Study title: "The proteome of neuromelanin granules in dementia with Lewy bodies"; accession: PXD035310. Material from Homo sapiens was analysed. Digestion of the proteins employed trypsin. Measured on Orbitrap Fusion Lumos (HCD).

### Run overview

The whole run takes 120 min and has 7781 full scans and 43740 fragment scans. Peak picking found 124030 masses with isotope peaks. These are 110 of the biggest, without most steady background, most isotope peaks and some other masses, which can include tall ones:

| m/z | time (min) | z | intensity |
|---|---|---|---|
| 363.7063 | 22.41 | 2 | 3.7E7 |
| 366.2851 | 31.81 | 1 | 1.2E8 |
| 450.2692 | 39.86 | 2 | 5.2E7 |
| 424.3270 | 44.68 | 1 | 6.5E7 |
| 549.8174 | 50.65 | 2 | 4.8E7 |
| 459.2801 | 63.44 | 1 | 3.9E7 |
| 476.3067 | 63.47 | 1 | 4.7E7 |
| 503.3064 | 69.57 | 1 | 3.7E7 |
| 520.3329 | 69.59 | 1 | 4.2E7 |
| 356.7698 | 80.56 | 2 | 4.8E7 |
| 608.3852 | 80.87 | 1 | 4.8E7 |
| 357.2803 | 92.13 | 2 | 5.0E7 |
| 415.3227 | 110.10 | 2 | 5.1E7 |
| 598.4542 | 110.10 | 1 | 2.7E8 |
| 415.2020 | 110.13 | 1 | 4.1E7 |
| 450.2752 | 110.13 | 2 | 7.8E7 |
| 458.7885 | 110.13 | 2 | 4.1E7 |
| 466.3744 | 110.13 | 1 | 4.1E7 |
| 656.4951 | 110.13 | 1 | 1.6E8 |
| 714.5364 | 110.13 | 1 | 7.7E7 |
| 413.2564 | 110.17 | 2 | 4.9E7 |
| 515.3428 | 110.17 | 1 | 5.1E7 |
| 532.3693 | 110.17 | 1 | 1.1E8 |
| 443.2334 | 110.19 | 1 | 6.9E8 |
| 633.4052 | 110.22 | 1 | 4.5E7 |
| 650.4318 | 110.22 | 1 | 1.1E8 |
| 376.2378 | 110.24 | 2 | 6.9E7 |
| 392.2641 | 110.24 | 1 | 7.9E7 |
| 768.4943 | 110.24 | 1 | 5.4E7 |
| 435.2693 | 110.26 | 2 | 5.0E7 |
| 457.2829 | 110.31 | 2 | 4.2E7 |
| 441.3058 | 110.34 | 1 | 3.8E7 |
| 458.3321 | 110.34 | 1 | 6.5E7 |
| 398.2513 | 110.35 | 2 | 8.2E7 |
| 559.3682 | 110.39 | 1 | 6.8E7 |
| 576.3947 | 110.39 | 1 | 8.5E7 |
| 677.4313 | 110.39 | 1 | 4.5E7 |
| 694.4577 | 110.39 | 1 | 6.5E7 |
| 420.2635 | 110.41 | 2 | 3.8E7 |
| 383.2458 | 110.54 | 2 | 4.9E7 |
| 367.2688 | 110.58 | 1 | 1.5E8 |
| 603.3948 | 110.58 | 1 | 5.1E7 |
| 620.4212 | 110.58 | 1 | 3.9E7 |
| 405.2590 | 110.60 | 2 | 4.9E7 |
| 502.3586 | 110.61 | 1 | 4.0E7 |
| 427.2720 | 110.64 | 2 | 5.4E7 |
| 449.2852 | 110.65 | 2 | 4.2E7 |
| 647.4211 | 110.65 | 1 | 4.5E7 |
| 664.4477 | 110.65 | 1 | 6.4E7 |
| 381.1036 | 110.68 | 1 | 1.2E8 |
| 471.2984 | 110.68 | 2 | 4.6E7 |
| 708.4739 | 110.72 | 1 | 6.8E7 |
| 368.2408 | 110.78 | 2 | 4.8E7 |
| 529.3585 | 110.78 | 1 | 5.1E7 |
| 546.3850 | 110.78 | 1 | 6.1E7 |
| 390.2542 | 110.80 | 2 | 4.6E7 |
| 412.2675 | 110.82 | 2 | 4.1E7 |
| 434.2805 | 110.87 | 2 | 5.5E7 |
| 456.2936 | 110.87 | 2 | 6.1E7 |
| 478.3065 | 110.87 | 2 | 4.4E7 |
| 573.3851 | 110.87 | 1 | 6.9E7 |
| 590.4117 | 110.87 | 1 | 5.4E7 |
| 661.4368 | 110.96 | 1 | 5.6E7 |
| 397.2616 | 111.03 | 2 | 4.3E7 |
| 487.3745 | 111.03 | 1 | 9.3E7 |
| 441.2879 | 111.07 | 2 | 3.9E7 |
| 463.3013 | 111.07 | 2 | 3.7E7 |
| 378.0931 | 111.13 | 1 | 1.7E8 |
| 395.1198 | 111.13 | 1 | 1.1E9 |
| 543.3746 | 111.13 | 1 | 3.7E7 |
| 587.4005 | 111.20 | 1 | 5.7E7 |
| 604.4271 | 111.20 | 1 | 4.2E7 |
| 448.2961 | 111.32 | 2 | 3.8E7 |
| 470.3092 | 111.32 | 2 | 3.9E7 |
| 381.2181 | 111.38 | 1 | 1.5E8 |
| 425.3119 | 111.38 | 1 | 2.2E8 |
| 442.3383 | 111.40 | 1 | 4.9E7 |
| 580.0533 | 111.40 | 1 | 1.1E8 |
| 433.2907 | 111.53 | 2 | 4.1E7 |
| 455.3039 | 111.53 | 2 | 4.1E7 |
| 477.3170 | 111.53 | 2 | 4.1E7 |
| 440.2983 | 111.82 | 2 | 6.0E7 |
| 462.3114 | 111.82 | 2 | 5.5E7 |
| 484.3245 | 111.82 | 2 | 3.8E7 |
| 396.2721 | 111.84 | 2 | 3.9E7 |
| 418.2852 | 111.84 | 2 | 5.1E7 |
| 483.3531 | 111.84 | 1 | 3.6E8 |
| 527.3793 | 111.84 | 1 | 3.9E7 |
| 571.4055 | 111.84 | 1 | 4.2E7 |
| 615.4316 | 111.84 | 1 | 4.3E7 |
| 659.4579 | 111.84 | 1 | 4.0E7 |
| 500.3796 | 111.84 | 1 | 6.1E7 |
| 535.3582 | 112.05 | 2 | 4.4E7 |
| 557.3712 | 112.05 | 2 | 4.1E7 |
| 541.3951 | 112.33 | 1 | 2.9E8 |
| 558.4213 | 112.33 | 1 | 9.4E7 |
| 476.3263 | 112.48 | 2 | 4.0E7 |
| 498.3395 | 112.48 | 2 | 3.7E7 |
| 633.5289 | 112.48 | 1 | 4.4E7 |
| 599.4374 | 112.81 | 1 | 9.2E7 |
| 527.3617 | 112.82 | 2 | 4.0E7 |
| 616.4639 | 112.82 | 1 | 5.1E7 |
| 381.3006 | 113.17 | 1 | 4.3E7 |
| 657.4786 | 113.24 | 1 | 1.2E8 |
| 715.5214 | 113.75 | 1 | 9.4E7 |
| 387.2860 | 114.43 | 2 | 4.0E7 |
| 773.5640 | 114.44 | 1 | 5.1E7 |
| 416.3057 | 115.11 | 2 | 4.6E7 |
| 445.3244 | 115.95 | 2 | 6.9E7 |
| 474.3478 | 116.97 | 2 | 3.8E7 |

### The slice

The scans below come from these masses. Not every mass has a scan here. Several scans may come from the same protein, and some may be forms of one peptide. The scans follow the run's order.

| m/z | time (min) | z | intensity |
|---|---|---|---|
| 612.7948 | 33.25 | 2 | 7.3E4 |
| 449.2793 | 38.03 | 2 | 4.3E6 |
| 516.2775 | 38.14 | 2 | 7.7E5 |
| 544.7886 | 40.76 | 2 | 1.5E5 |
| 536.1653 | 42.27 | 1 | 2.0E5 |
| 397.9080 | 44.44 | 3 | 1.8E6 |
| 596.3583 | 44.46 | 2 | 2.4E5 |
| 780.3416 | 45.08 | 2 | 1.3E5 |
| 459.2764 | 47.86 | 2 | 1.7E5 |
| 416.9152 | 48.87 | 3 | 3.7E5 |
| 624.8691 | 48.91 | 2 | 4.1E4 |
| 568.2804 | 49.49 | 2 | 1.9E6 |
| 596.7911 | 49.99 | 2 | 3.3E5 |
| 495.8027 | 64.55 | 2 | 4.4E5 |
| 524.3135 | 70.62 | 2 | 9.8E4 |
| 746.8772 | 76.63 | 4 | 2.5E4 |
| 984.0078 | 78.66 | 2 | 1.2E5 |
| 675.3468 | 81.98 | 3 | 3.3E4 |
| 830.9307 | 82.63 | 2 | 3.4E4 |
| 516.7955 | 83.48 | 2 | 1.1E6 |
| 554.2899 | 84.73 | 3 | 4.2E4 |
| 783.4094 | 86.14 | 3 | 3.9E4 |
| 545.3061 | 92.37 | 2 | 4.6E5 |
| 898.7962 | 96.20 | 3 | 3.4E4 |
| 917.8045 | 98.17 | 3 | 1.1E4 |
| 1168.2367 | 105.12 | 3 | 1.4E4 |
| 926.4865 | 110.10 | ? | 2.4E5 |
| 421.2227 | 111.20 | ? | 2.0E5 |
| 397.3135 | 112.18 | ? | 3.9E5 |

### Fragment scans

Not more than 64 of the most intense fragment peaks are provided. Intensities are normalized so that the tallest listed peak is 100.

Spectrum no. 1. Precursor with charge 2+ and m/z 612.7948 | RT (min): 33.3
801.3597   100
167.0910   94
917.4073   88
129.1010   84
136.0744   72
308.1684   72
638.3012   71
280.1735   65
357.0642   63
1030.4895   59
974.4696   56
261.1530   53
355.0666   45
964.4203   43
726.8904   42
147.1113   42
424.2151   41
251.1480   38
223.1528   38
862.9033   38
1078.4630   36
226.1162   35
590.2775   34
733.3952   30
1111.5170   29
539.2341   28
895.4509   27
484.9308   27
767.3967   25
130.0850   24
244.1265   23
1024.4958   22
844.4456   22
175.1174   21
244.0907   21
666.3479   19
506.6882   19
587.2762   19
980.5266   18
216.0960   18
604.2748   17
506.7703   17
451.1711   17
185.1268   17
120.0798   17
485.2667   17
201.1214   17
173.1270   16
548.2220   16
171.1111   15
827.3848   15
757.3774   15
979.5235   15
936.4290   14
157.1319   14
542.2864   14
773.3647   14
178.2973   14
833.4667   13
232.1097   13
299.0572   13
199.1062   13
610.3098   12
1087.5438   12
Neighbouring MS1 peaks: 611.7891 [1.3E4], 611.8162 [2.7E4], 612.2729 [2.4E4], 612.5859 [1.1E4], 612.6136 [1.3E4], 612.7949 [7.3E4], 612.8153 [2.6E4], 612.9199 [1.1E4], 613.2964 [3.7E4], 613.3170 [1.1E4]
Call: H(cam)LC(cam)AVYYNK
Probability correct: 45%
Other possibilities: (cam)-HLC(cam)AVYYNK, probability 30%
Protein: Phenylalanine--tRNA ligase beta subunit (FARSB, Q9NSD9), if the peptide is right
Peak annotations for the first candidate: y1-H2O at 129.1010 | y1-NH3 at 130.0850 | imm. Y at 136.0744 | y1 at 147.1113 | a1 at 167.0910 | AV internal at 171.1111 | y2-NH3 at 244.1265 | y2 at 261.1530 | a2 at 280.1735 | b2 at 308.1684 | y3 at 424.2151 | b4 at 539.2341 | y4 at 587.2762 | p-NH3^2 at 604.2748 | a5 at 610.3098 | b5 at 638.3012 | y6 at 757.3774 | a6 at 773.3647 | b6 at 801.3597 | y7 at 917.4073 | a7 at 936.4290 | b7 at 964.4203 | y8 at 1030.4895 | b8 at 1078.4630

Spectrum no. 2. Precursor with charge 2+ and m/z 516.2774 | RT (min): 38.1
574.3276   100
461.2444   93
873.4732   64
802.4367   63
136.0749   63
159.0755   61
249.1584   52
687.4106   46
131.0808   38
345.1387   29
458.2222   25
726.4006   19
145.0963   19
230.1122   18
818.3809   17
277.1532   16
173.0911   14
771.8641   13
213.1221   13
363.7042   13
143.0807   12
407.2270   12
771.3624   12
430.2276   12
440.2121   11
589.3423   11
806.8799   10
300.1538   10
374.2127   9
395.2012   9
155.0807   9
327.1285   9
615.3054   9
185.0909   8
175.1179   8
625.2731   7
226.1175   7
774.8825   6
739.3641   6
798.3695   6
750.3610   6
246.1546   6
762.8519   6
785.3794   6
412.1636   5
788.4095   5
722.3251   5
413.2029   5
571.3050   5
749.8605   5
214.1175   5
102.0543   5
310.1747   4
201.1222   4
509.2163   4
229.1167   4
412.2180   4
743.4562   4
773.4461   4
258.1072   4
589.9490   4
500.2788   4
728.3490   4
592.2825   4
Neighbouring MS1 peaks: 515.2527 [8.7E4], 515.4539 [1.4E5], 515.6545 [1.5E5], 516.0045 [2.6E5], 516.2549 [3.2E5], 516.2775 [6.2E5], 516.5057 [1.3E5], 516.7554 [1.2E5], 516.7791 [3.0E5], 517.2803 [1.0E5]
Call: SAADLISQAR
Probability correct: 99%
Protein: Dihydropyrimidinase-related protein 3 (DPYSL3, Q14195)
Peak annotations: a2 at 131.0808 | AA internal at 143.0807 | b2 at 159.0755 | y1 at 175.1179 | IS internal at 201.1222 | DL internal at 229.1167 | b3 at 230.1122 | y2 at 246.1546 | AAD internal at 258.1072 | ADL internal at 300.1538 | b4-H2O at 327.1285 | b4 at 345.1387 | y3 at 374.2127 | a5 at 430.2276 | b5-H2O at 440.2121 | b5 at 458.2222 | y4 at 461.2444 | b6 at 571.3050 | y5 at 574.3276 | y6 at 687.4106 | y7 at 802.4367 | y8 at 873.4732

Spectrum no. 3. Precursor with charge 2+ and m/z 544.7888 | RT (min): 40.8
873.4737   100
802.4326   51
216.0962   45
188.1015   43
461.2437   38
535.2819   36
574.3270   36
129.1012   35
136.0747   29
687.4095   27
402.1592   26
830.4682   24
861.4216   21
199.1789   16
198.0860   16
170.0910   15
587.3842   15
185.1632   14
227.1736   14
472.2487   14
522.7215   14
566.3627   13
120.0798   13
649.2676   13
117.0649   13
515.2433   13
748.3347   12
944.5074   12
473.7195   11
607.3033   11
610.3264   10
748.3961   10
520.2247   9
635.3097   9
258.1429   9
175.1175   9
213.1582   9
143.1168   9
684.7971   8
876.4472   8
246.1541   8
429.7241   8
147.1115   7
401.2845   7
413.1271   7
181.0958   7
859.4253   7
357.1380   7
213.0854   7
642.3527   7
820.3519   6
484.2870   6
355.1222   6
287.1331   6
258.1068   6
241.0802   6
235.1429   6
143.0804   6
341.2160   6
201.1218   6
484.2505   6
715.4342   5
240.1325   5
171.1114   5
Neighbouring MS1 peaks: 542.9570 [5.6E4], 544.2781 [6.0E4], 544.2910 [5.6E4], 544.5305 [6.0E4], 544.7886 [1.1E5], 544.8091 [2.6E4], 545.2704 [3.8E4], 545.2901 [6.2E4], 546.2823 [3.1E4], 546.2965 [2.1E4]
Relative to scan 2, this peptide measures about 57.02 Da heavier. Shared peaks include scan 2's y1, y2, y4, y5, y6, y7 and y8. Moved by the same mass: that scan's b2 to 216.0962, b3 to 287.1331, b4 to 402.1592, b5 to 515.2433.
Call: (cam)-SAADLISQAR
Probability correct: 85%
Protein: Dihydropyrimidinase-related protein 3 (DPYSL3, Q14195)
Peak annotations: a1 at 117.0649 | AA internal at 143.0804 | y1 at 175.1175 | a2 at 188.1015 | b2-H2O at 198.0860 | LI-CO internal at 199.1789 | IS internal at 201.1218 | b2 at 216.0962 | LI internal at 227.1736 | y2 at 246.1541 | AAD internal at 258.1068 | b3 at 287.1331 | b4 at 402.1592 | y4 at 461.2437 | b5 at 515.2433 | y5 at 574.3270 | y6 at 687.4095 | y7 at 802.4326 | y8 at 873.4737 | y9 at 944.5074

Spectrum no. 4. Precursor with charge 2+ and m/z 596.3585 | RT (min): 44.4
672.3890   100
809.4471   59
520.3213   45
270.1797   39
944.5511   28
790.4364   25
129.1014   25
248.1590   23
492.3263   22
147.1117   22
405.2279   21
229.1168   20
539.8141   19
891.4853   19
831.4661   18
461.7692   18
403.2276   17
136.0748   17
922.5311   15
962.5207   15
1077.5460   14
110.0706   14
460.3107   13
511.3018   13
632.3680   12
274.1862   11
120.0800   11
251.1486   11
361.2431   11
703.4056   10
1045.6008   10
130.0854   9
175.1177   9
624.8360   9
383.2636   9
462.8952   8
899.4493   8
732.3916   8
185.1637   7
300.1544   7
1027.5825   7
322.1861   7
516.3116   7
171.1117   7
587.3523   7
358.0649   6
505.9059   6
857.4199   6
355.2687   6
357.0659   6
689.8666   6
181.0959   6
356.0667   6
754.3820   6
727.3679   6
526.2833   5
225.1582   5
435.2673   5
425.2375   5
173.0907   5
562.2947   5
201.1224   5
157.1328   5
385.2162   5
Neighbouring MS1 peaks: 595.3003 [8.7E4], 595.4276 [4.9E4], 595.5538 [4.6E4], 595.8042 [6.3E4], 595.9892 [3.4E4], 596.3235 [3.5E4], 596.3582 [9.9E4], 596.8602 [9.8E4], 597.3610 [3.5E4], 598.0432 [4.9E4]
Call: LGVLHPDVITK
Probability correct: 99%
Protein: Phenylalanine--tRNA ligase beta subunit (FARSB, Q9NSD9)
Peak annotations: imm. H at 110.0706 | y1-H2O at 129.1014 | y1-NH3 at 130.0854 | y1 at 147.1117 | b2 at 171.1117 | y2 at 248.1590 | LH internal at 251.1486 | b3 at 270.1797 | a4 at 355.2687 | y3 at 361.2431 | b4 at 383.2636 | y7^2 at 405.2279 | PDVI internal at 425.2375 | y4 at 460.3107 | y8^2 at 461.7692 | a5 at 492.3263 | y9^2 at 511.3018 | b5 at 520.3213 | PDVIT internal at 526.2833 | y10^2 at 539.8141 | p-H2O^2 at 587.3523 | y6 at 672.3890 | y7 at 809.4471 | b8 at 831.4661 | y8 at 922.5311 | b9 at 944.5511 | b10-H2O at 1027.5825 | b10 at 1045.6008
Probable co-eluting peptide: IDATSASVLASR, 2+, precursor 595.82. Ions: y1 at 175.1177 | b2 at 229.1168 | b3 at 300.1544 | y6 at 632.3680 | y7 at 703.4056 | y8 at 790.4364 | y9 at 891.4853 | y10 at 962.5207 | y11 at 1077.5460

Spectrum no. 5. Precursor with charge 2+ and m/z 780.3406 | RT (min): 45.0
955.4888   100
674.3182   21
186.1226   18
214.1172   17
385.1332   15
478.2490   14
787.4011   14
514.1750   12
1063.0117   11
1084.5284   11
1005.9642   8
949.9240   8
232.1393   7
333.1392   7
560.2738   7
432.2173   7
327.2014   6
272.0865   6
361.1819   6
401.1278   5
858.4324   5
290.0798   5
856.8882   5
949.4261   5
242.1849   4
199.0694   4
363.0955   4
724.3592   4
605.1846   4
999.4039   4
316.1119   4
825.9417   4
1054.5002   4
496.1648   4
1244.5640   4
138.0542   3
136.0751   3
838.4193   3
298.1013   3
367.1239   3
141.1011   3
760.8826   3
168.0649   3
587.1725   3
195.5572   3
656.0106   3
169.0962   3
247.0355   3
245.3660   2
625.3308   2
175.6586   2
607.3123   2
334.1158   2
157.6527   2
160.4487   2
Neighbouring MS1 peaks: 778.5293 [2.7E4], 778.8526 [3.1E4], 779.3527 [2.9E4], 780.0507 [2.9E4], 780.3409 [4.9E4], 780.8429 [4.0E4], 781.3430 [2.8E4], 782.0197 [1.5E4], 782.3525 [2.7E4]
Call: (ac)-ASDC(cam)EPALNQAEGR
Probability correct: 99%
Protein: Neurochondrin (NCDN, Q9UBB6)
Peak annotations: PA-CO internal at 141.1011 | PA internal at 169.0962 | y2 at 232.1393 | C(cam)E internal at 290.0798 | b3-H2O at 298.1013 | b3 at 316.1119 | y3 at 361.1819 | SDC(cam) internal at 363.0955 | y4 at 432.2173 | y9^2 at 478.2490 | y5 at 560.2738 | b5-H2O at 587.1725 | b5 at 605.1846 | y6 at 674.3182 | y7 at 787.4011 | y8 at 858.4324 | y9 at 955.4888 | y10 at 1084.5284 | y11 at 1244.5640

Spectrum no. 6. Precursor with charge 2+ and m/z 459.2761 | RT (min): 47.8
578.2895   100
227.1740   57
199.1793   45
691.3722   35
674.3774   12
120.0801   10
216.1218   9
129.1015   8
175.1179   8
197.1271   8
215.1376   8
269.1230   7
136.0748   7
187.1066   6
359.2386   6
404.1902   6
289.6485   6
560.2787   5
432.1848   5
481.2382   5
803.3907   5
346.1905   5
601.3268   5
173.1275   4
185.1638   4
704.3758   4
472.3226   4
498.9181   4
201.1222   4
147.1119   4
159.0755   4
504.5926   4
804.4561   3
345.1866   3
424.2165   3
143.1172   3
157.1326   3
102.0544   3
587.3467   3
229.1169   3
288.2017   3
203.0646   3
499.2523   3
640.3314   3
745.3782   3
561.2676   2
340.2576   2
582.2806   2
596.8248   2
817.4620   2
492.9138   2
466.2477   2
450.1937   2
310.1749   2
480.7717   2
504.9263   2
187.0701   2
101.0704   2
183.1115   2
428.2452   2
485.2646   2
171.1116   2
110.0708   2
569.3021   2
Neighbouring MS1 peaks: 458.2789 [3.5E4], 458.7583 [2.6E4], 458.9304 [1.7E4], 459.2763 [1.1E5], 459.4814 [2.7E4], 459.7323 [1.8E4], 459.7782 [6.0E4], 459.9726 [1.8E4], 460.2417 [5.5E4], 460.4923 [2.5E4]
Call: LLIPGNYK
Probability correct: 99%
Protein: Carboxypeptidase E (CPE, P16870)
Peak annotations: y1-H2O at 129.1015 | imm. Y at 136.0748 | y1 at 147.1119 | a2 at 199.1793 | b2 at 227.1740 | PGN internal at 269.1230 | y5^2 at 289.6485 | y2 at 310.1749 | b3 at 340.2576 | y6^2 at 346.1905 | y3 at 424.2165 | PGNY internal at 432.1848 | y4 at 481.2382 | y5-NH3 at 561.2676 | y5 at 578.2895 | y6 at 691.3722 | y7 at 804.4561

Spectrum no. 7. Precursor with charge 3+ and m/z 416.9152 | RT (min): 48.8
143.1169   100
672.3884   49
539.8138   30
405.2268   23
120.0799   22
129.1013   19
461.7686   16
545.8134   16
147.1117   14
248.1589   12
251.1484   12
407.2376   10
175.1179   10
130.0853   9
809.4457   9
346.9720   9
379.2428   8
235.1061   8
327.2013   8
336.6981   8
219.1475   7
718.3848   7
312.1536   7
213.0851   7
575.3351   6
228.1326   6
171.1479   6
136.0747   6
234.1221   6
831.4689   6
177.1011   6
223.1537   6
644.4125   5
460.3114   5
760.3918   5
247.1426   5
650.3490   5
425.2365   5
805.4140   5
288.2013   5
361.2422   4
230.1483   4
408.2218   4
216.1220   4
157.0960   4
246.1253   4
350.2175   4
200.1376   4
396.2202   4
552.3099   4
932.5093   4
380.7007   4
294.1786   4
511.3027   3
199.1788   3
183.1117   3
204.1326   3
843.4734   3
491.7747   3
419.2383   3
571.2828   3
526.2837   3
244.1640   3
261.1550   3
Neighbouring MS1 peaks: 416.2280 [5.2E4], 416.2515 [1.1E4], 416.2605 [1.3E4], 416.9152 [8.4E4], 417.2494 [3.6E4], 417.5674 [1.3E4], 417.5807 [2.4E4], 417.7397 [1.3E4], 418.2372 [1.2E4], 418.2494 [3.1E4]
Relative to scan 4, this peptide measures about 57.02 Da heavier. Shared peaks include scan 4's y3, y4, y6, y7, y7^2, y8^2, y9^2 and y10^2. Moved by the same mass: that scan's b2 to 228.1326, b3 to 327.2013.
Call: (cam)-LGVLHPDVITK
Probability correct: 90%
Protein: Phenylalanine--tRNA ligase beta subunit (FARSB, Q9NSD9)
Peak annotations: y1-H2O at 129.1013 | y1-NH3 at 130.0853 | a1 at 143.1169 | y1 at 147.1117 | GV internal at 157.0960 | a2 at 200.1376 | PD internal at 213.0851 | LH-CO internal at 223.1537 | b2 at 228.1326 | y2-H2O at 230.1483 | y2 at 248.1589 | LH internal at 251.1484 | PDV internal at 312.1536 | b3 at 327.2013 | y6^2 at 336.6981 | VLH internal at 350.2175 | y3 at 361.2422 | y7-H2O^2 at 396.2202 | y7^2 at 405.2268 | GVLH internal at 407.2376 | PDVI internal at 425.2365 | y4 at 460.3114 | y8^2 at 461.7686 | y9^2 at 511.3027 | PDVIT internal at 526.2837 | y10^2 at 539.8138 | y5 at 575.3351 | y6 at 672.3884 | y7 at 809.4457

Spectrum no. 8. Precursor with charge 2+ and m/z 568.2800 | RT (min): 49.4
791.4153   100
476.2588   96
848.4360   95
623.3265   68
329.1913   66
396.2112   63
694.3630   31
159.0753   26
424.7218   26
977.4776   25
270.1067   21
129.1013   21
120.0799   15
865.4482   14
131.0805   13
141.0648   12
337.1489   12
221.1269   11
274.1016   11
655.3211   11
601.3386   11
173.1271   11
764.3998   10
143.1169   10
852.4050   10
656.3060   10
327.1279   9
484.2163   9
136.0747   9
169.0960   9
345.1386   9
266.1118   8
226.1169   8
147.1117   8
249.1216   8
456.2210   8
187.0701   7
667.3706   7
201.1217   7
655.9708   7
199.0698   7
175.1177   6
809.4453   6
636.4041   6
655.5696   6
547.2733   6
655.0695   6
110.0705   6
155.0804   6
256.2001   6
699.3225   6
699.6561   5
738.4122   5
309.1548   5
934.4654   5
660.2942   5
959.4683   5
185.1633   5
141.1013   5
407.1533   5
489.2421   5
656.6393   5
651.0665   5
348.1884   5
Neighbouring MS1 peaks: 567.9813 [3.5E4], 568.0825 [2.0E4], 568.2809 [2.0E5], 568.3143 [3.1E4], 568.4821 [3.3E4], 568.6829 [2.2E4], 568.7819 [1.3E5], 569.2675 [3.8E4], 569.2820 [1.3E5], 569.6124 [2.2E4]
Call: ASEGPAFFPGR
Probability correct: 99%
Protein: Phenylalanine--tRNA ligase beta subunit (FARSB, Q9NSD9)
Peak annotations: imm. F at 120.0799 | a2 at 131.0805 | b2-H2O at 141.0648 | PA-CO internal at 141.1013 | GP internal at 155.0804 | b2 at 159.0753 | PA internal at 169.0960 | y1 at 175.1177 | EG internal at 187.0701 | GPA internal at 226.1169 | b3-H2O at 270.1067 | SEG internal at 274.1016 | b4-H2O at 327.1279 | y3 at 329.1913 | b4 at 345.1386 | y7^2 at 396.2112 | y8^2 at 424.7218 | y4 at 476.2588 | y9^2 at 489.2421 | y5 at 623.3265 | b7 at 660.2942 | y6 at 694.3630 | y7 at 791.4153 | y8 at 848.4360 | y9-H2O at 959.4683 | y9 at 977.4776

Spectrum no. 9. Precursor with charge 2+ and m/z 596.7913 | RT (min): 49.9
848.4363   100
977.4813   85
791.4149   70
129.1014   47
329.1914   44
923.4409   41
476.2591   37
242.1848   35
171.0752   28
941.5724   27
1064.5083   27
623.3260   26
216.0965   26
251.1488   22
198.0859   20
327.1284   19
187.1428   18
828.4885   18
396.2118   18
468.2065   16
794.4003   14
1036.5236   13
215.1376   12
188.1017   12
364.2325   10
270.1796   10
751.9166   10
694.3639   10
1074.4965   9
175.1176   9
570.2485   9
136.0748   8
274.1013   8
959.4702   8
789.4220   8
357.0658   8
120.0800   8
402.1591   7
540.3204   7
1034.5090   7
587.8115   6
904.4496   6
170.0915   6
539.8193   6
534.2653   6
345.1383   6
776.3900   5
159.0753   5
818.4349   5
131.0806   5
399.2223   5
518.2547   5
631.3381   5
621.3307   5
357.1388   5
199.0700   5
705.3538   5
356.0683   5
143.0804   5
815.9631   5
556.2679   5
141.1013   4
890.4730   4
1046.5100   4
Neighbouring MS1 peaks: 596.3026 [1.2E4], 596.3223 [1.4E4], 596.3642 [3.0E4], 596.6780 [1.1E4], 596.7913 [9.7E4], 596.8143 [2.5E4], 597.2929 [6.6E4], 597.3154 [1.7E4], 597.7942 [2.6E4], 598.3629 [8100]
Against scan 8, this peptide measures about 57.02 Da heavier. Shared peaks include that scan's y3, y4, y5, y6, y7, y7^2, y8 and y9. Shifted by that mass: that scan's b2 to 216.0965, b4 to 402.1591.
Call: (cam)-ASEGPAFFPGR
Probability correct: 85%
Protein: Phenylalanine--tRNA ligase beta subunit (FARSB, Q9NSD9)
Peak annotations: imm. F at 120.0800 | y1 at 175.1176 | a2 at 188.1017 | b2-H2O at 198.0859 | b2 at 216.0965 | SEG internal at 274.1013 | b3-H2O at 327.1284 | y3 at 329.1914 | b3 at 345.1383 | y7^2 at 396.2118 | b4 at 402.1591 | y4 at 476.2591 | b6 at 570.2485 | y5 at 623.3260 | y6 at 694.3639 | y7 at 791.4149 | y8 at 848.4363 | y9-H2O at 959.4702 | y9 at 977.4813 | y10 at 1064.5083

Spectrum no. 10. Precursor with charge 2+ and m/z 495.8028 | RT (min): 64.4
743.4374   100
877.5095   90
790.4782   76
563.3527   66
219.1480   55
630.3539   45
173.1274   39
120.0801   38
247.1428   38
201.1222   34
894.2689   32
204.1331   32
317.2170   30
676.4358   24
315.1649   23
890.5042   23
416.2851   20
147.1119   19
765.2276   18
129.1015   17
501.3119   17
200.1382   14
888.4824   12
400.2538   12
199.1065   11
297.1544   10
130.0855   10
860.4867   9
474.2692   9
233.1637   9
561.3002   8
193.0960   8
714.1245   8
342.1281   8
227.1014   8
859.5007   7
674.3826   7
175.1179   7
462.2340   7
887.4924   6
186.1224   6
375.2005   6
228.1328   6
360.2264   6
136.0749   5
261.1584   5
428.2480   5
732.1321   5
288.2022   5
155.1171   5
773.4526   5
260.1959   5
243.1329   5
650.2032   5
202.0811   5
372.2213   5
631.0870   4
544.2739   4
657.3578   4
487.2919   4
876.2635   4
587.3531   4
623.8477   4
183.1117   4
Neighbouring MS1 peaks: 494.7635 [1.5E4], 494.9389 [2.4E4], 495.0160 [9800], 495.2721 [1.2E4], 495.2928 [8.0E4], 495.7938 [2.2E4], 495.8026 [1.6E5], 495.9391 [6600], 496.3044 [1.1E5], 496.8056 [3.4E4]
Call: LSNIFVIGK
Probability correct: 99%
Protein: Small ribosomal subunit protein eS4, X isoform (RPS4X, P62701)
Peak annotations: imm. F at 120.0801 | y1-H2O at 129.1015 | y1-NH3 at 130.0855 | y1 at 147.1119 | a2 at 173.1274 | b2-H2O at 183.1117 | y2-H2O at 186.1224 | NI-CO internal at 200.1382 | b2 at 201.1222 | SN internal at 202.0811 | y2 at 204.1331 | NI internal at 228.1328 | IF-CO internal at 233.1637 | IF internal at 261.1584 | b3-H2O at 297.1544 | b3 at 315.1649 | y3 at 317.2170 | NIF internal at 375.2005 | a4 at 400.2538 | y4 at 416.2851 | b4 at 428.2480 | SNIF internal at 462.2340 | NIFV internal at 474.2692 | p-NH3^2 at 487.2919 | y5 at 563.3527 | b6-NH3 at 657.3578 | b6 at 674.3826 | y6 at 676.4358 | y7-NH3 at 773.4526 | y7 at 790.4782 | y8-H2O at 859.5007 | y8-NH3 at 860.4867 | y8 at 877.5095
Probable co-eluting peptide: VFLENVIR, 2+, precursor 495.29. Ions: y1 at 175.1179 | b2 at 247.1428 | y2 at 288.2022 | b3 at 360.2264 | y4 at 501.3119 | y5 at 630.3539 | y6 at 743.4374 | y7 at 890.5042

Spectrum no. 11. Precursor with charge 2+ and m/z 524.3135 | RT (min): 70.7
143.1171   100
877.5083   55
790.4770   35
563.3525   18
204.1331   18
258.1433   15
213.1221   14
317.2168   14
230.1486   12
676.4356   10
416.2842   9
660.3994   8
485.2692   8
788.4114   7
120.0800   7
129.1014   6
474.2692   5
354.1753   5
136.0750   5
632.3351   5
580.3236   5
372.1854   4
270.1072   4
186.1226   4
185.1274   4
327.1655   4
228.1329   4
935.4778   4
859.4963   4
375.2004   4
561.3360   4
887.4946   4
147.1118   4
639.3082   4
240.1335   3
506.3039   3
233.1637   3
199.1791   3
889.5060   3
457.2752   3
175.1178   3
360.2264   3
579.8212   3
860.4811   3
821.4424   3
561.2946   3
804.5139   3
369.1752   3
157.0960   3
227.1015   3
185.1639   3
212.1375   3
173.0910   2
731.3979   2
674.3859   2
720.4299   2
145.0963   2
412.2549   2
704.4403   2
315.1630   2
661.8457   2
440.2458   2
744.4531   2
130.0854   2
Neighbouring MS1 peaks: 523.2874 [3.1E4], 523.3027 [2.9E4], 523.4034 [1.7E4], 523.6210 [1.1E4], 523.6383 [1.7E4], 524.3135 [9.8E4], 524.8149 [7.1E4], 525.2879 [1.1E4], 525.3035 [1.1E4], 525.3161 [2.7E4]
Relative to scan 10, the neutral mass is about 57.02 Da heavier. Shared peaks include that scan's y1, y2, y3, y4, y5, y6, y7 and y8. Shifted by that mass: that scan's b2 to 258.1433, b3 to 372.1854, b4 to 485.2692, b6 to 731.3979.
Call: (cam)-LSNIFVIGK
Probability correct: 80%
Protein: Small ribosomal subunit protein eS4, X isoform (RPS4X, P62701), if the peptide is right
Peak annotations: imm. F at 120.0800 | y1-H2O at 129.1014 | y1-NH3 at 130.0854 | a1 at 143.1171 | y1 at 147.1118 | y2-H2O at 186.1226 | y2 at 204.1331 | NI internal at 228.1329 | a2 at 230.1486 | b2-H2O at 240.1335 | b2 at 258.1433 | SNI internal at 315.1630 | y3 at 317.2168 | b3-H2O at 354.1753 | IFV internal at 360.2264 | b3 at 372.1854 | NIF internal at 375.2004 | y4 at 416.2842 | a4 at 457.2752 | NIFV internal at 474.2692 | b4 at 485.2692 | y5 at 563.3525 | b5 at 632.3351 | y6 at 676.4356 | b6 at 731.3979 | y7 at 790.4770 | y8-H2O at 859.4963 | y8-NH3 at 860.4811 | y8 at 877.5083

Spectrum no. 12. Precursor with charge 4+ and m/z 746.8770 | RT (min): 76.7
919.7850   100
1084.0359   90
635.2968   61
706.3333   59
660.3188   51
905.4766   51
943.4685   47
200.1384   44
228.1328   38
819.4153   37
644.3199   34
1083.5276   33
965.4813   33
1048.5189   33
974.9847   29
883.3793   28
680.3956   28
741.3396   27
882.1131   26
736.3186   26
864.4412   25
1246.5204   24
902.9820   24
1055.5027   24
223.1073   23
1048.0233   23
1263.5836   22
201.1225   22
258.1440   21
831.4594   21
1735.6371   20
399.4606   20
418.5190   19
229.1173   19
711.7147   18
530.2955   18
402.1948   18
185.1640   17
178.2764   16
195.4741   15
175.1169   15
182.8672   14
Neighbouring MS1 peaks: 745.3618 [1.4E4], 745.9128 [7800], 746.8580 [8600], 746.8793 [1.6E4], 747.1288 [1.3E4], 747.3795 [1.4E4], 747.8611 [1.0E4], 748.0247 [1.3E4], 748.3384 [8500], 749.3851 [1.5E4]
Call: (cam)-VANDNAPEHALRPGFLSTFALATDQGSK
Probability correct: 35%
Protein: Ragulator complex protein LAMTOR3 (LAMTOR3, Q9UHA4), if the peptide is right
Peak annotations: a2 at 200.1384 | b2 at 228.1328 | y4-NH3 at 402.1948 | y6 at 635.2968 | y7 at 706.3333 | y8 at 819.4153 | y26^3 at 919.7850 | y27^3 at 943.4685 | b18-H2O^2 at 965.4813 | b19^2 at 1048.0233 | b19^2 M+1 at 1048.5189 | b20^2 at 1083.5276

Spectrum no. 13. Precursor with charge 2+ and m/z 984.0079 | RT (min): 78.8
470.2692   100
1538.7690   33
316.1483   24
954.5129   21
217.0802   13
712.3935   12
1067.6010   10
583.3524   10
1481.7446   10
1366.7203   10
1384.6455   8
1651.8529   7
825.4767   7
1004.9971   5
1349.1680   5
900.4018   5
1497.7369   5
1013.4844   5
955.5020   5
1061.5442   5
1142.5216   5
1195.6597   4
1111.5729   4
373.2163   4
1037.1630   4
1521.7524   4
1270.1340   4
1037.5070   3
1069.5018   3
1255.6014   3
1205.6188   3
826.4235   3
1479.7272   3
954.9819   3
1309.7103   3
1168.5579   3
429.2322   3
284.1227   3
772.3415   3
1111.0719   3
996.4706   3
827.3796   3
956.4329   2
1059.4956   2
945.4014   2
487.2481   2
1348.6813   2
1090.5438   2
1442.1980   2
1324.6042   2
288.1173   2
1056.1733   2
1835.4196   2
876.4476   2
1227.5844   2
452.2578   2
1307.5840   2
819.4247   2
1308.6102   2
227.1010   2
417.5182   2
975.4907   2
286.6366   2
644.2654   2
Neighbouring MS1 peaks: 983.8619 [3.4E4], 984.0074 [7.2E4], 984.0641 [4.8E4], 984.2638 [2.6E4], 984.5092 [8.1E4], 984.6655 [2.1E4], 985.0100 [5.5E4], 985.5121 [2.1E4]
Call: SEVIGDGNQIEIEIPPTR
Probability correct: 99%
Protein: Phenylalanine--tRNA ligase beta subunit (FARSB, Q9NSD9)
Peak annotations: b2 at 217.0802 | b3 at 316.1483 | y3 at 373.2163 | b4 at 429.2322 | y4-H2O at 452.2578 | y4 at 470.2692 | y5 at 583.3524 | y6 at 712.3935 | b8 at 772.3415 | y7 at 825.4767 | y15^2 at 826.4235 | b9 at 900.4018 | y8 at 954.5129 | p-NH3^2 at 975.4907 | b10 at 1013.4844 | y9 at 1067.6010 | b11 at 1142.5216 | y10 at 1195.6597 | b12 at 1255.6014 | y11 at 1309.7103 | y12 at 1366.7203 | b13 at 1384.6455 | b14-H2O at 1479.7272 | y13 at 1481.7446 | b14 at 1497.7369 | y14-NH3 at 1521.7524 | y14 at 1538.7690 | y15 at 1651.8529

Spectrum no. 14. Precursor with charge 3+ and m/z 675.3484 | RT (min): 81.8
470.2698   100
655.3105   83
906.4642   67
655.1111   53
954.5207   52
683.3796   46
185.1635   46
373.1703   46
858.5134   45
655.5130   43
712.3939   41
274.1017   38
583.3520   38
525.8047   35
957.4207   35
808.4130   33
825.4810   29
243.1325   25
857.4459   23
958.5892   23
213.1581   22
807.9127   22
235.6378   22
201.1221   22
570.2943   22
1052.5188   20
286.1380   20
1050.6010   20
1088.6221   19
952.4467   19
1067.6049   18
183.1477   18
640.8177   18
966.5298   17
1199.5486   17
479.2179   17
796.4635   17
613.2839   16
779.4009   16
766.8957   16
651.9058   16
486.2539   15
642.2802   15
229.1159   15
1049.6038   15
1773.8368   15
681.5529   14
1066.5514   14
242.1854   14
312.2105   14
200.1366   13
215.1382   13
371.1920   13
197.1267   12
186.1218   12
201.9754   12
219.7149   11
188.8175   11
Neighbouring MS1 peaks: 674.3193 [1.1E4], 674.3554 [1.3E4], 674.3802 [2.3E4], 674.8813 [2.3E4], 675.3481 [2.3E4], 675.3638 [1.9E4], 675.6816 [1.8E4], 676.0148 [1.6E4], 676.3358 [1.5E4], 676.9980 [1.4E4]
Compared with scan 13, the neutral mass is about 57.02 Da heavier. The peaks in common include scan 13's y4, y5, y6, y7, y8 and y9. Shifted by that mass: scan 13's b2 to 274.1017, b3 to 373.1703, b4 to 486.2539, b9 to 957.4207, b11 to 1199.5486.
Call: (cam)-SEVIGDGNQIEIEIPPTR
Probability correct: 55%
Other possibilities: SE(cam)VIGDGNQIEIEIPPTR, probability 15%
Protein: Phenylalanine--tRNA ligase beta subunit (FARSB, Q9NSD9), if the peptide is right
Peak annotations for the first candidate: y4^2 at 235.6378 | b2 at 274.1017 | IGD internal at 286.1380 | QIE internal at 371.1920 | b3 at 373.1703 | y4 at 470.2698 | b4 at 486.2539 | y5 at 583.3520 | y6 at 712.3939 | y7 at 825.4810 | y8 at 954.5207 | b9 at 957.4207 | y9 at 1067.6049 | b11 at 1199.5486

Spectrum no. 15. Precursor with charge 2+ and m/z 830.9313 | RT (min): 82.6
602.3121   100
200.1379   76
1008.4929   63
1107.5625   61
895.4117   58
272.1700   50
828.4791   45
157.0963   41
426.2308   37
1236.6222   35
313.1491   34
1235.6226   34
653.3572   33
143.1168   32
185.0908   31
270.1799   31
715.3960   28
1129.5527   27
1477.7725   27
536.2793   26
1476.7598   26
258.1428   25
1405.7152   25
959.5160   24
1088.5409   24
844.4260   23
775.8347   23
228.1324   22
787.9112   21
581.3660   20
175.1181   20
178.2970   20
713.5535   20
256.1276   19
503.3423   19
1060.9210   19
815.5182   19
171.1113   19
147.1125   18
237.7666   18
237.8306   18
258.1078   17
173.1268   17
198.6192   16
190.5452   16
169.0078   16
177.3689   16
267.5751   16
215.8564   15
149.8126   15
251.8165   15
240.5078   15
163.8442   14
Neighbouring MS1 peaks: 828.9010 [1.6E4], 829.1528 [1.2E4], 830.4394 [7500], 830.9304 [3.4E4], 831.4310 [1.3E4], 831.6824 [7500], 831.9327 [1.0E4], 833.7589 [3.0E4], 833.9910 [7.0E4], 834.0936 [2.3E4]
Call: SPAGLQVLNDYLAD(cam)K
Probability correct: 40%
Other possibilities: SPAGLQVLND(cam)YLADK, probability 30%
Protein: Elongation factor 1-beta (EEF1B2, P24534), if the peptide is right
Peak annotations for the first candidate: y1 at 147.1125 | a2 at 157.0963 | b2 at 185.0908 | a3 at 228.1324 | b3 at 256.1276 | b4 at 313.1491 | b5 at 426.2308 | b6-H2O at 536.2793 | b7 at 653.3572 | y7 at 895.4117 | y8 at 1008.4929 | y9 at 1107.5625 | y10 at 1235.6226 | y10 M+1 at 1236.6222 | y12 at 1405.7152 | y13 at 1476.7598 | y13 M+1 at 1477.7725

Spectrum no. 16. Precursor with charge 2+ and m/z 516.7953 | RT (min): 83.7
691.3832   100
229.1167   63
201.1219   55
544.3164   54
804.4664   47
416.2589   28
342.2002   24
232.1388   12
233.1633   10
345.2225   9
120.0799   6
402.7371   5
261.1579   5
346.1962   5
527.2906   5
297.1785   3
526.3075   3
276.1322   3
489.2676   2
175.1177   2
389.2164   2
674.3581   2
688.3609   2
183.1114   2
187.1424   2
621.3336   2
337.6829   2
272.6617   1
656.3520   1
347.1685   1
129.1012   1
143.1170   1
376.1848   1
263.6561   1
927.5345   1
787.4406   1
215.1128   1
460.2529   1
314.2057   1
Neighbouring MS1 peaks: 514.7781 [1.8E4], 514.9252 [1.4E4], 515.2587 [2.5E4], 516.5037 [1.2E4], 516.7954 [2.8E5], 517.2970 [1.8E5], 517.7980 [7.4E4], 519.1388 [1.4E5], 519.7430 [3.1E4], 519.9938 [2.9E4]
Call: DLLFQALGR
Probability correct: 99%
Protein: Phenylalanine--tRNA ligase beta subunit (FARSB, Q9NSD9)
Peak annotations: imm. F at 120.0799 | y1 at 175.1177 | a2 at 201.1219 | y2-NH3 at 215.1128 | b2 at 229.1167 | y2 at 232.1388 | LF-CO internal at 233.1633 | LF internal at 261.1579 | y5^2 at 272.6617 | FQ internal at 276.1322 | a3 at 314.2057 | y6-NH3^2 at 337.6829 | b3 at 342.2002 | y3 at 345.2225 | y6^2 at 346.1962 | FQA internal at 347.1685 | LFQ internal at 389.2164 | y7^2 at 402.7371 | y4 at 416.2589 | LFQA internal at 460.2529 | b4 at 489.2676 | y5-NH3 at 527.2906 | y5 at 544.3164 | y6-NH3 at 674.3581 | b6 at 688.3609 | y6 at 691.3832 | y7-NH3 at 787.4406 | y7 at 804.4664

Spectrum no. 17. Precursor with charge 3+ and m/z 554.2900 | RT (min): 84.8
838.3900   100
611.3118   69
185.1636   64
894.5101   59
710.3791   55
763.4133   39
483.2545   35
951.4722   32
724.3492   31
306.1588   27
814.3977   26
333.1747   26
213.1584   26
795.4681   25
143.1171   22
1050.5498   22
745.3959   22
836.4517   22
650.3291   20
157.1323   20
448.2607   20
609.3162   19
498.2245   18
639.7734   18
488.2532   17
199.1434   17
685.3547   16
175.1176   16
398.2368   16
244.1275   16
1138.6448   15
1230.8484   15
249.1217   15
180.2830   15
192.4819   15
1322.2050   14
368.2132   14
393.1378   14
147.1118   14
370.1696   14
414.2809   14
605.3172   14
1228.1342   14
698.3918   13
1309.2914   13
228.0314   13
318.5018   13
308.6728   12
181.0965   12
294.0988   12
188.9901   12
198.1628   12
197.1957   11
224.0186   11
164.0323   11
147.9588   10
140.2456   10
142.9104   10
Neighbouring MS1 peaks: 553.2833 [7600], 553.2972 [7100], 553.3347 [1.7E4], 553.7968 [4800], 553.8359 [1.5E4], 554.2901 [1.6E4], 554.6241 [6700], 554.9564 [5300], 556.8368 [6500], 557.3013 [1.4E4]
Call: (cam)-SPAGLQVLNDYLADK
Probability correct: 75%
Protein: Elongation factor 1-beta (EEF1B2, P24534), if the peptide is right
Peak annotations: y1 at 147.1118 | y2-H2O at 244.1275 | y3 at 333.1747 | b4 at 370.1696 | NDY internal at 393.1378 | GLQV internal at 398.2368 | b5 at 483.2545 | y5 at 609.3162 | b6 at 611.3118 | b7 at 710.3791 | y6 at 724.3492 | y7 at 838.3900 | y8 at 951.4722 | y9 at 1050.5498

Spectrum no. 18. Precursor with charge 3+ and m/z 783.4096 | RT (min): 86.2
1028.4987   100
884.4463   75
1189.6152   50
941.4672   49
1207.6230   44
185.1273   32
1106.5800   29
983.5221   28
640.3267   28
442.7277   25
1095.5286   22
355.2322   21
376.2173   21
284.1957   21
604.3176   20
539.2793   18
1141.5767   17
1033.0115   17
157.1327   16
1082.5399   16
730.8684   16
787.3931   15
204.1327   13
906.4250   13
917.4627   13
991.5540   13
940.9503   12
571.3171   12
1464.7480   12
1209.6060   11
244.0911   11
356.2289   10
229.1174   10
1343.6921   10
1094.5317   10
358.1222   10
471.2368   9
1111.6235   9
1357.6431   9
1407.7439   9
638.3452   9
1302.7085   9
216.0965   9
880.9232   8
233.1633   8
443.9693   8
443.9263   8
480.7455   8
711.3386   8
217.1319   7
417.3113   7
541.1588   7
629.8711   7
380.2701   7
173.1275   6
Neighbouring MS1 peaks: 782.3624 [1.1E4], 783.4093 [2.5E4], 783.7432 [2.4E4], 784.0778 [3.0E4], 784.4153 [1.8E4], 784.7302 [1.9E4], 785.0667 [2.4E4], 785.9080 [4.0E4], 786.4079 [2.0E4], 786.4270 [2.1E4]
Call: no reliable match

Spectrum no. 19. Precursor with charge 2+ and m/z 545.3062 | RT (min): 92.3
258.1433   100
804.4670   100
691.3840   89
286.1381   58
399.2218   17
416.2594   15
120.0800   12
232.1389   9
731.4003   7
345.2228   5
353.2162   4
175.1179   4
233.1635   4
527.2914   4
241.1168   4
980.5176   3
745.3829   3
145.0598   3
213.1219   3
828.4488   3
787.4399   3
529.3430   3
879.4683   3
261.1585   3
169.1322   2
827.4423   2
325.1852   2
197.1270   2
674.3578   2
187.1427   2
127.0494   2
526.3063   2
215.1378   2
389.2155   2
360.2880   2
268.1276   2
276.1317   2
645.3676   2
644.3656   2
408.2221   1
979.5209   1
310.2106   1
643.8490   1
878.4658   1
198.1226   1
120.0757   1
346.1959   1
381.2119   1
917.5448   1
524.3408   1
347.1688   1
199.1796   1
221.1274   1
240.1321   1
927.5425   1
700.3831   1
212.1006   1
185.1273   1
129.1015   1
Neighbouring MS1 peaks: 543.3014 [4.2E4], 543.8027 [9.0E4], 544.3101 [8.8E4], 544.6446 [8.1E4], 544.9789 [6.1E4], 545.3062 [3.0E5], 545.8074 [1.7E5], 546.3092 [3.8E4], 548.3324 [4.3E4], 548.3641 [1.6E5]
Against scan 16, the neutral mass is about 57.02 Da heavier. Shared peaks include that scan's y1, y2, y3, y4, y6, y6^2 and y7. Moved by the same mass: scan 16's b2 to 286.1381, b3 to 399.2218, b6 to 745.3829.
Call: (cam)-DLLFQALGR
Probability correct: 65%
Other possibilities: D(cam)LLFQALGR, probability 20%
Protein: Phenylalanine--tRNA ligase beta subunit (FARSB, Q9NSD9)
Peak annotations for the first candidate: imm. F at 120.0800 | a1 at 145.0598 | y1 at 175.1179 | AL internal at 185.1273 | y2 at 232.1389 | LF-CO internal at 233.1635 | a2 at 258.1433 | LF internal at 261.1585 | b2-H2O at 268.1276 | FQ internal at 276.1317 | b2 at 286.1381 | y3 at 345.2228 | y6^2 at 346.1959 | FQA internal at 347.1688 | b3-H2O at 381.2119 | LFQ internal at 389.2155 | b3 at 399.2218 | y4 at 416.2594 | y5-NH3 at 527.2914 | y6 at 691.3840 | b6 at 745.3829 | y7-NH3 at 787.4399 | y7 at 804.4670 | y8 at 917.5448

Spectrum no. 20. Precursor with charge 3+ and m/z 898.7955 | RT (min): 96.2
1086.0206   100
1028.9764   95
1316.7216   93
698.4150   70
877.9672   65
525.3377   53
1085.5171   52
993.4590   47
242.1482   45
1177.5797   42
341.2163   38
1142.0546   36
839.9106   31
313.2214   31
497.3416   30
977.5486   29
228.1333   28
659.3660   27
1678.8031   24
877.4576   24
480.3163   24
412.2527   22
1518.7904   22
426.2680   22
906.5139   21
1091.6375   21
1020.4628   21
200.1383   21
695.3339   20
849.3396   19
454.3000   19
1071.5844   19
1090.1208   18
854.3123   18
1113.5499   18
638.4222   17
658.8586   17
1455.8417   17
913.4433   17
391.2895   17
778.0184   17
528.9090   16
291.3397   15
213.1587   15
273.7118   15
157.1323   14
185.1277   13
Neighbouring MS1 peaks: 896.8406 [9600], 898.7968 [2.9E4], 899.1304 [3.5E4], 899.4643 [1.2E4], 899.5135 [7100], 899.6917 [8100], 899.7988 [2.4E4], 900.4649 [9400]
Call: ALGVALLAC(cam)FC(cam)SDPELAAHPQVLNK
Probability correct: 99%
Protein: Neurochondrin (NCDN, Q9UBB6)
Peak annotations: a2 at 157.1323 | b2 at 185.1277 | QV-CO internal at 200.1383 | VL internal at 213.1587 | QV internal at 228.1333 | b3 at 242.1482 | a4 at 313.2214 | b4 at 341.2163 | b5 at 412.2527 | a6 at 497.3416 | b6 at 525.3377 | b7 at 638.4222 | y12^2 at 658.8586 | y12^2 M+1 at 659.3660 | y6 at 698.4150 | y15^2 at 839.9106 | y8 at 906.5139 | y16^2 at 913.4433 | y9 at 977.5486 | y17^2 at 993.4590 | y18-NH3^2 at 1020.4628 | y18^2 at 1028.9764 | y19^2 at 1085.5171 | y19^2 M+1 at 1086.0206 | y20^2 at 1142.0546 | y21^2 at 1177.5797 | y12 at 1316.7216 | y14 at 1518.7904 | y15 at 1678.8031

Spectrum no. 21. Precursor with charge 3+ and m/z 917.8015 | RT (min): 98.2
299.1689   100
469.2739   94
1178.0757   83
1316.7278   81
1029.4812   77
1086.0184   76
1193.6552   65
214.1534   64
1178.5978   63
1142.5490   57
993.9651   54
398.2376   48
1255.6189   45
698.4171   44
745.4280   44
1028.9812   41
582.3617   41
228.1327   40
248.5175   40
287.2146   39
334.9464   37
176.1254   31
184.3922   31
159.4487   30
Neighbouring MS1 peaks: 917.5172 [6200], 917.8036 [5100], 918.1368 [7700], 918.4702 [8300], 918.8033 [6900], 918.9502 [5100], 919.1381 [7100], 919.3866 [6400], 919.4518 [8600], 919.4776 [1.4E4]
Call: (cam)-ALGVALLAC(cam)FC(cam)SDPELAAHPQVLNK
Probability correct: 40%
Protein: Neurochondrin (NCDN, Q9UBB6), if the peptide is right
Peak annotations: a2 at 214.1534 | QV internal at 228.1327 | b3 at 299.1689 | b4 at 398.2376 | b5 at 469.2739 | b6 at 582.3617 | y6 at 698.4171 | y18^2 at 1028.9812 | y18^2 M+1 at 1029.4812 | y23^2 at 1255.6189 | y12 at 1316.7278

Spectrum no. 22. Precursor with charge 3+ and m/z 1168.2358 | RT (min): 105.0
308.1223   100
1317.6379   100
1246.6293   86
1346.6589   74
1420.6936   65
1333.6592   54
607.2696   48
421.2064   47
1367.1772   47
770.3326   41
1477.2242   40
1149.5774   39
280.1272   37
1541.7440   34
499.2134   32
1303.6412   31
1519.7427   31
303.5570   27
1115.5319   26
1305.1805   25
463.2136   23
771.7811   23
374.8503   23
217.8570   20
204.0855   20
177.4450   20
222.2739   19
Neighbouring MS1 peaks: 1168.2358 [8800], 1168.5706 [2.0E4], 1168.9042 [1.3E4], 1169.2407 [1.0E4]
Call: (cam)-SYIEGYVPSQADVAVFEAVSSPPPADLC(cam)HALR
Probability correct: 35%
Protein: Elongation factor 1-beta (EEF1B2, P24534), if the peptide is right
Peak annotations: a2 at 280.1272 | b2 at 308.1223 | b3 at 421.2064 | YIEG internal at 463.2136 | PSQAD internal at 499.2134 | b5 at 607.2696 | b6 at 770.3326 | y10 at 1149.5774 | y11 at 1246.6293 | y25^2 at 1317.6379 | y12 at 1333.6592 | y26^2 at 1367.1772 | y13 at 1420.6936 | y28^2 at 1477.2242 | y29^2 at 1541.7440

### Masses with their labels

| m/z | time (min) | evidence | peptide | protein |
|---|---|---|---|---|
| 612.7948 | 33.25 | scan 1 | H(cam)LC(cam)AVYYNK (only a guess) | FARSB, if the peptide is right |
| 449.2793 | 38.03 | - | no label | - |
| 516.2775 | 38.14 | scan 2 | SAADLISQAR | DPYSL3 |
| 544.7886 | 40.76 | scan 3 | (cam)-SAADLISQAR | DPYSL3 |
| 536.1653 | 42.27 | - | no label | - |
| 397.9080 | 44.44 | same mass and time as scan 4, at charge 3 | LGVLHPDVITK | FARSB |
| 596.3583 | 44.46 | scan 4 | LGVLHPDVITK | FARSB |
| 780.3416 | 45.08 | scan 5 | (ac)-ASDC(cam)EPALNQAEGR | NCDN |
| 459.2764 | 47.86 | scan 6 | LLIPGNYK | CPE |
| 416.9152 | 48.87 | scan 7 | (cam)-LGVLHPDVITK | FARSB |
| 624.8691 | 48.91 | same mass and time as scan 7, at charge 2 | (cam)-LGVLHPDVITK | FARSB |
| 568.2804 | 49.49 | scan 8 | ASEGPAFFPGR | FARSB |
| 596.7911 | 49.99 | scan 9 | (cam)-ASEGPAFFPGR | FARSB |
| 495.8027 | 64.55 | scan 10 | LSNIFVIGK | RPS4X |
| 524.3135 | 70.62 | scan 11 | (cam)-LSNIFVIGK (uncertain) | RPS4X, if the peptide is right |
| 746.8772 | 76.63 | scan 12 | (cam)-VANDNAPEHALRPGFLSTFALATDQGSK (only a guess) | LAMTOR3, if the peptide is right |
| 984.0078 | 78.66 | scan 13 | SEVIGDGNQIEIEIPPTR | FARSB |
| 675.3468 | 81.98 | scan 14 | (cam)-SEVIGDGNQIEIEIPPTR (uncertain) | FARSB, if the peptide is right |
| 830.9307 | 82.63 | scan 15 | SPAGLQVLNDYLAD(cam)K (only a guess) | EEF1B2, if the peptide is right |
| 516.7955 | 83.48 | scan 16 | DLLFQALGR | FARSB |
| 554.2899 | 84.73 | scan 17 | (cam)-SPAGLQVLNDYLADK (uncertain) | EEF1B2, if the peptide is right |
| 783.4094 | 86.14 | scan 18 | no label | - |
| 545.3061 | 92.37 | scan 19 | (cam)-DLLFQALGR (site uncertain) | FARSB |
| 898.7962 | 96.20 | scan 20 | ALGVALLAC(cam)FC(cam)SDPELAAHPQVLNK | NCDN |
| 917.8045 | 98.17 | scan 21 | (cam)-ALGVALLAC(cam)FC(cam)SDPELAAHPQVLNK (only a guess) | NCDN, if the peptide is right |
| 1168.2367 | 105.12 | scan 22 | (cam)-SYIEGYVPSQADVAVFEAVSSPPPADLC(cam)HALR (only a guess) | EEF1B2, if the peptide is right |
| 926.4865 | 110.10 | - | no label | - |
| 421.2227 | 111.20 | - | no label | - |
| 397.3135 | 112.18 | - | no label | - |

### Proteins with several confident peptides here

- Scans 4, 7, 8, 9, 13, 16 and 19: 4 peptides of Phenylalanine--tRNA ligase beta subunit (FARSB, Q9NSD9). These scans cover residues 9-17, 338-355, 537-547 and 561-571 of its 589 residues. Scans 1 and 14 may belong here too.
- Scans 5 and 20: 2 peptides of Neurochondrin (NCDN, Q9UBB6). These scans cover residues 19-32 and 105-129 of its 729 residues. Scan 21 may belong here too.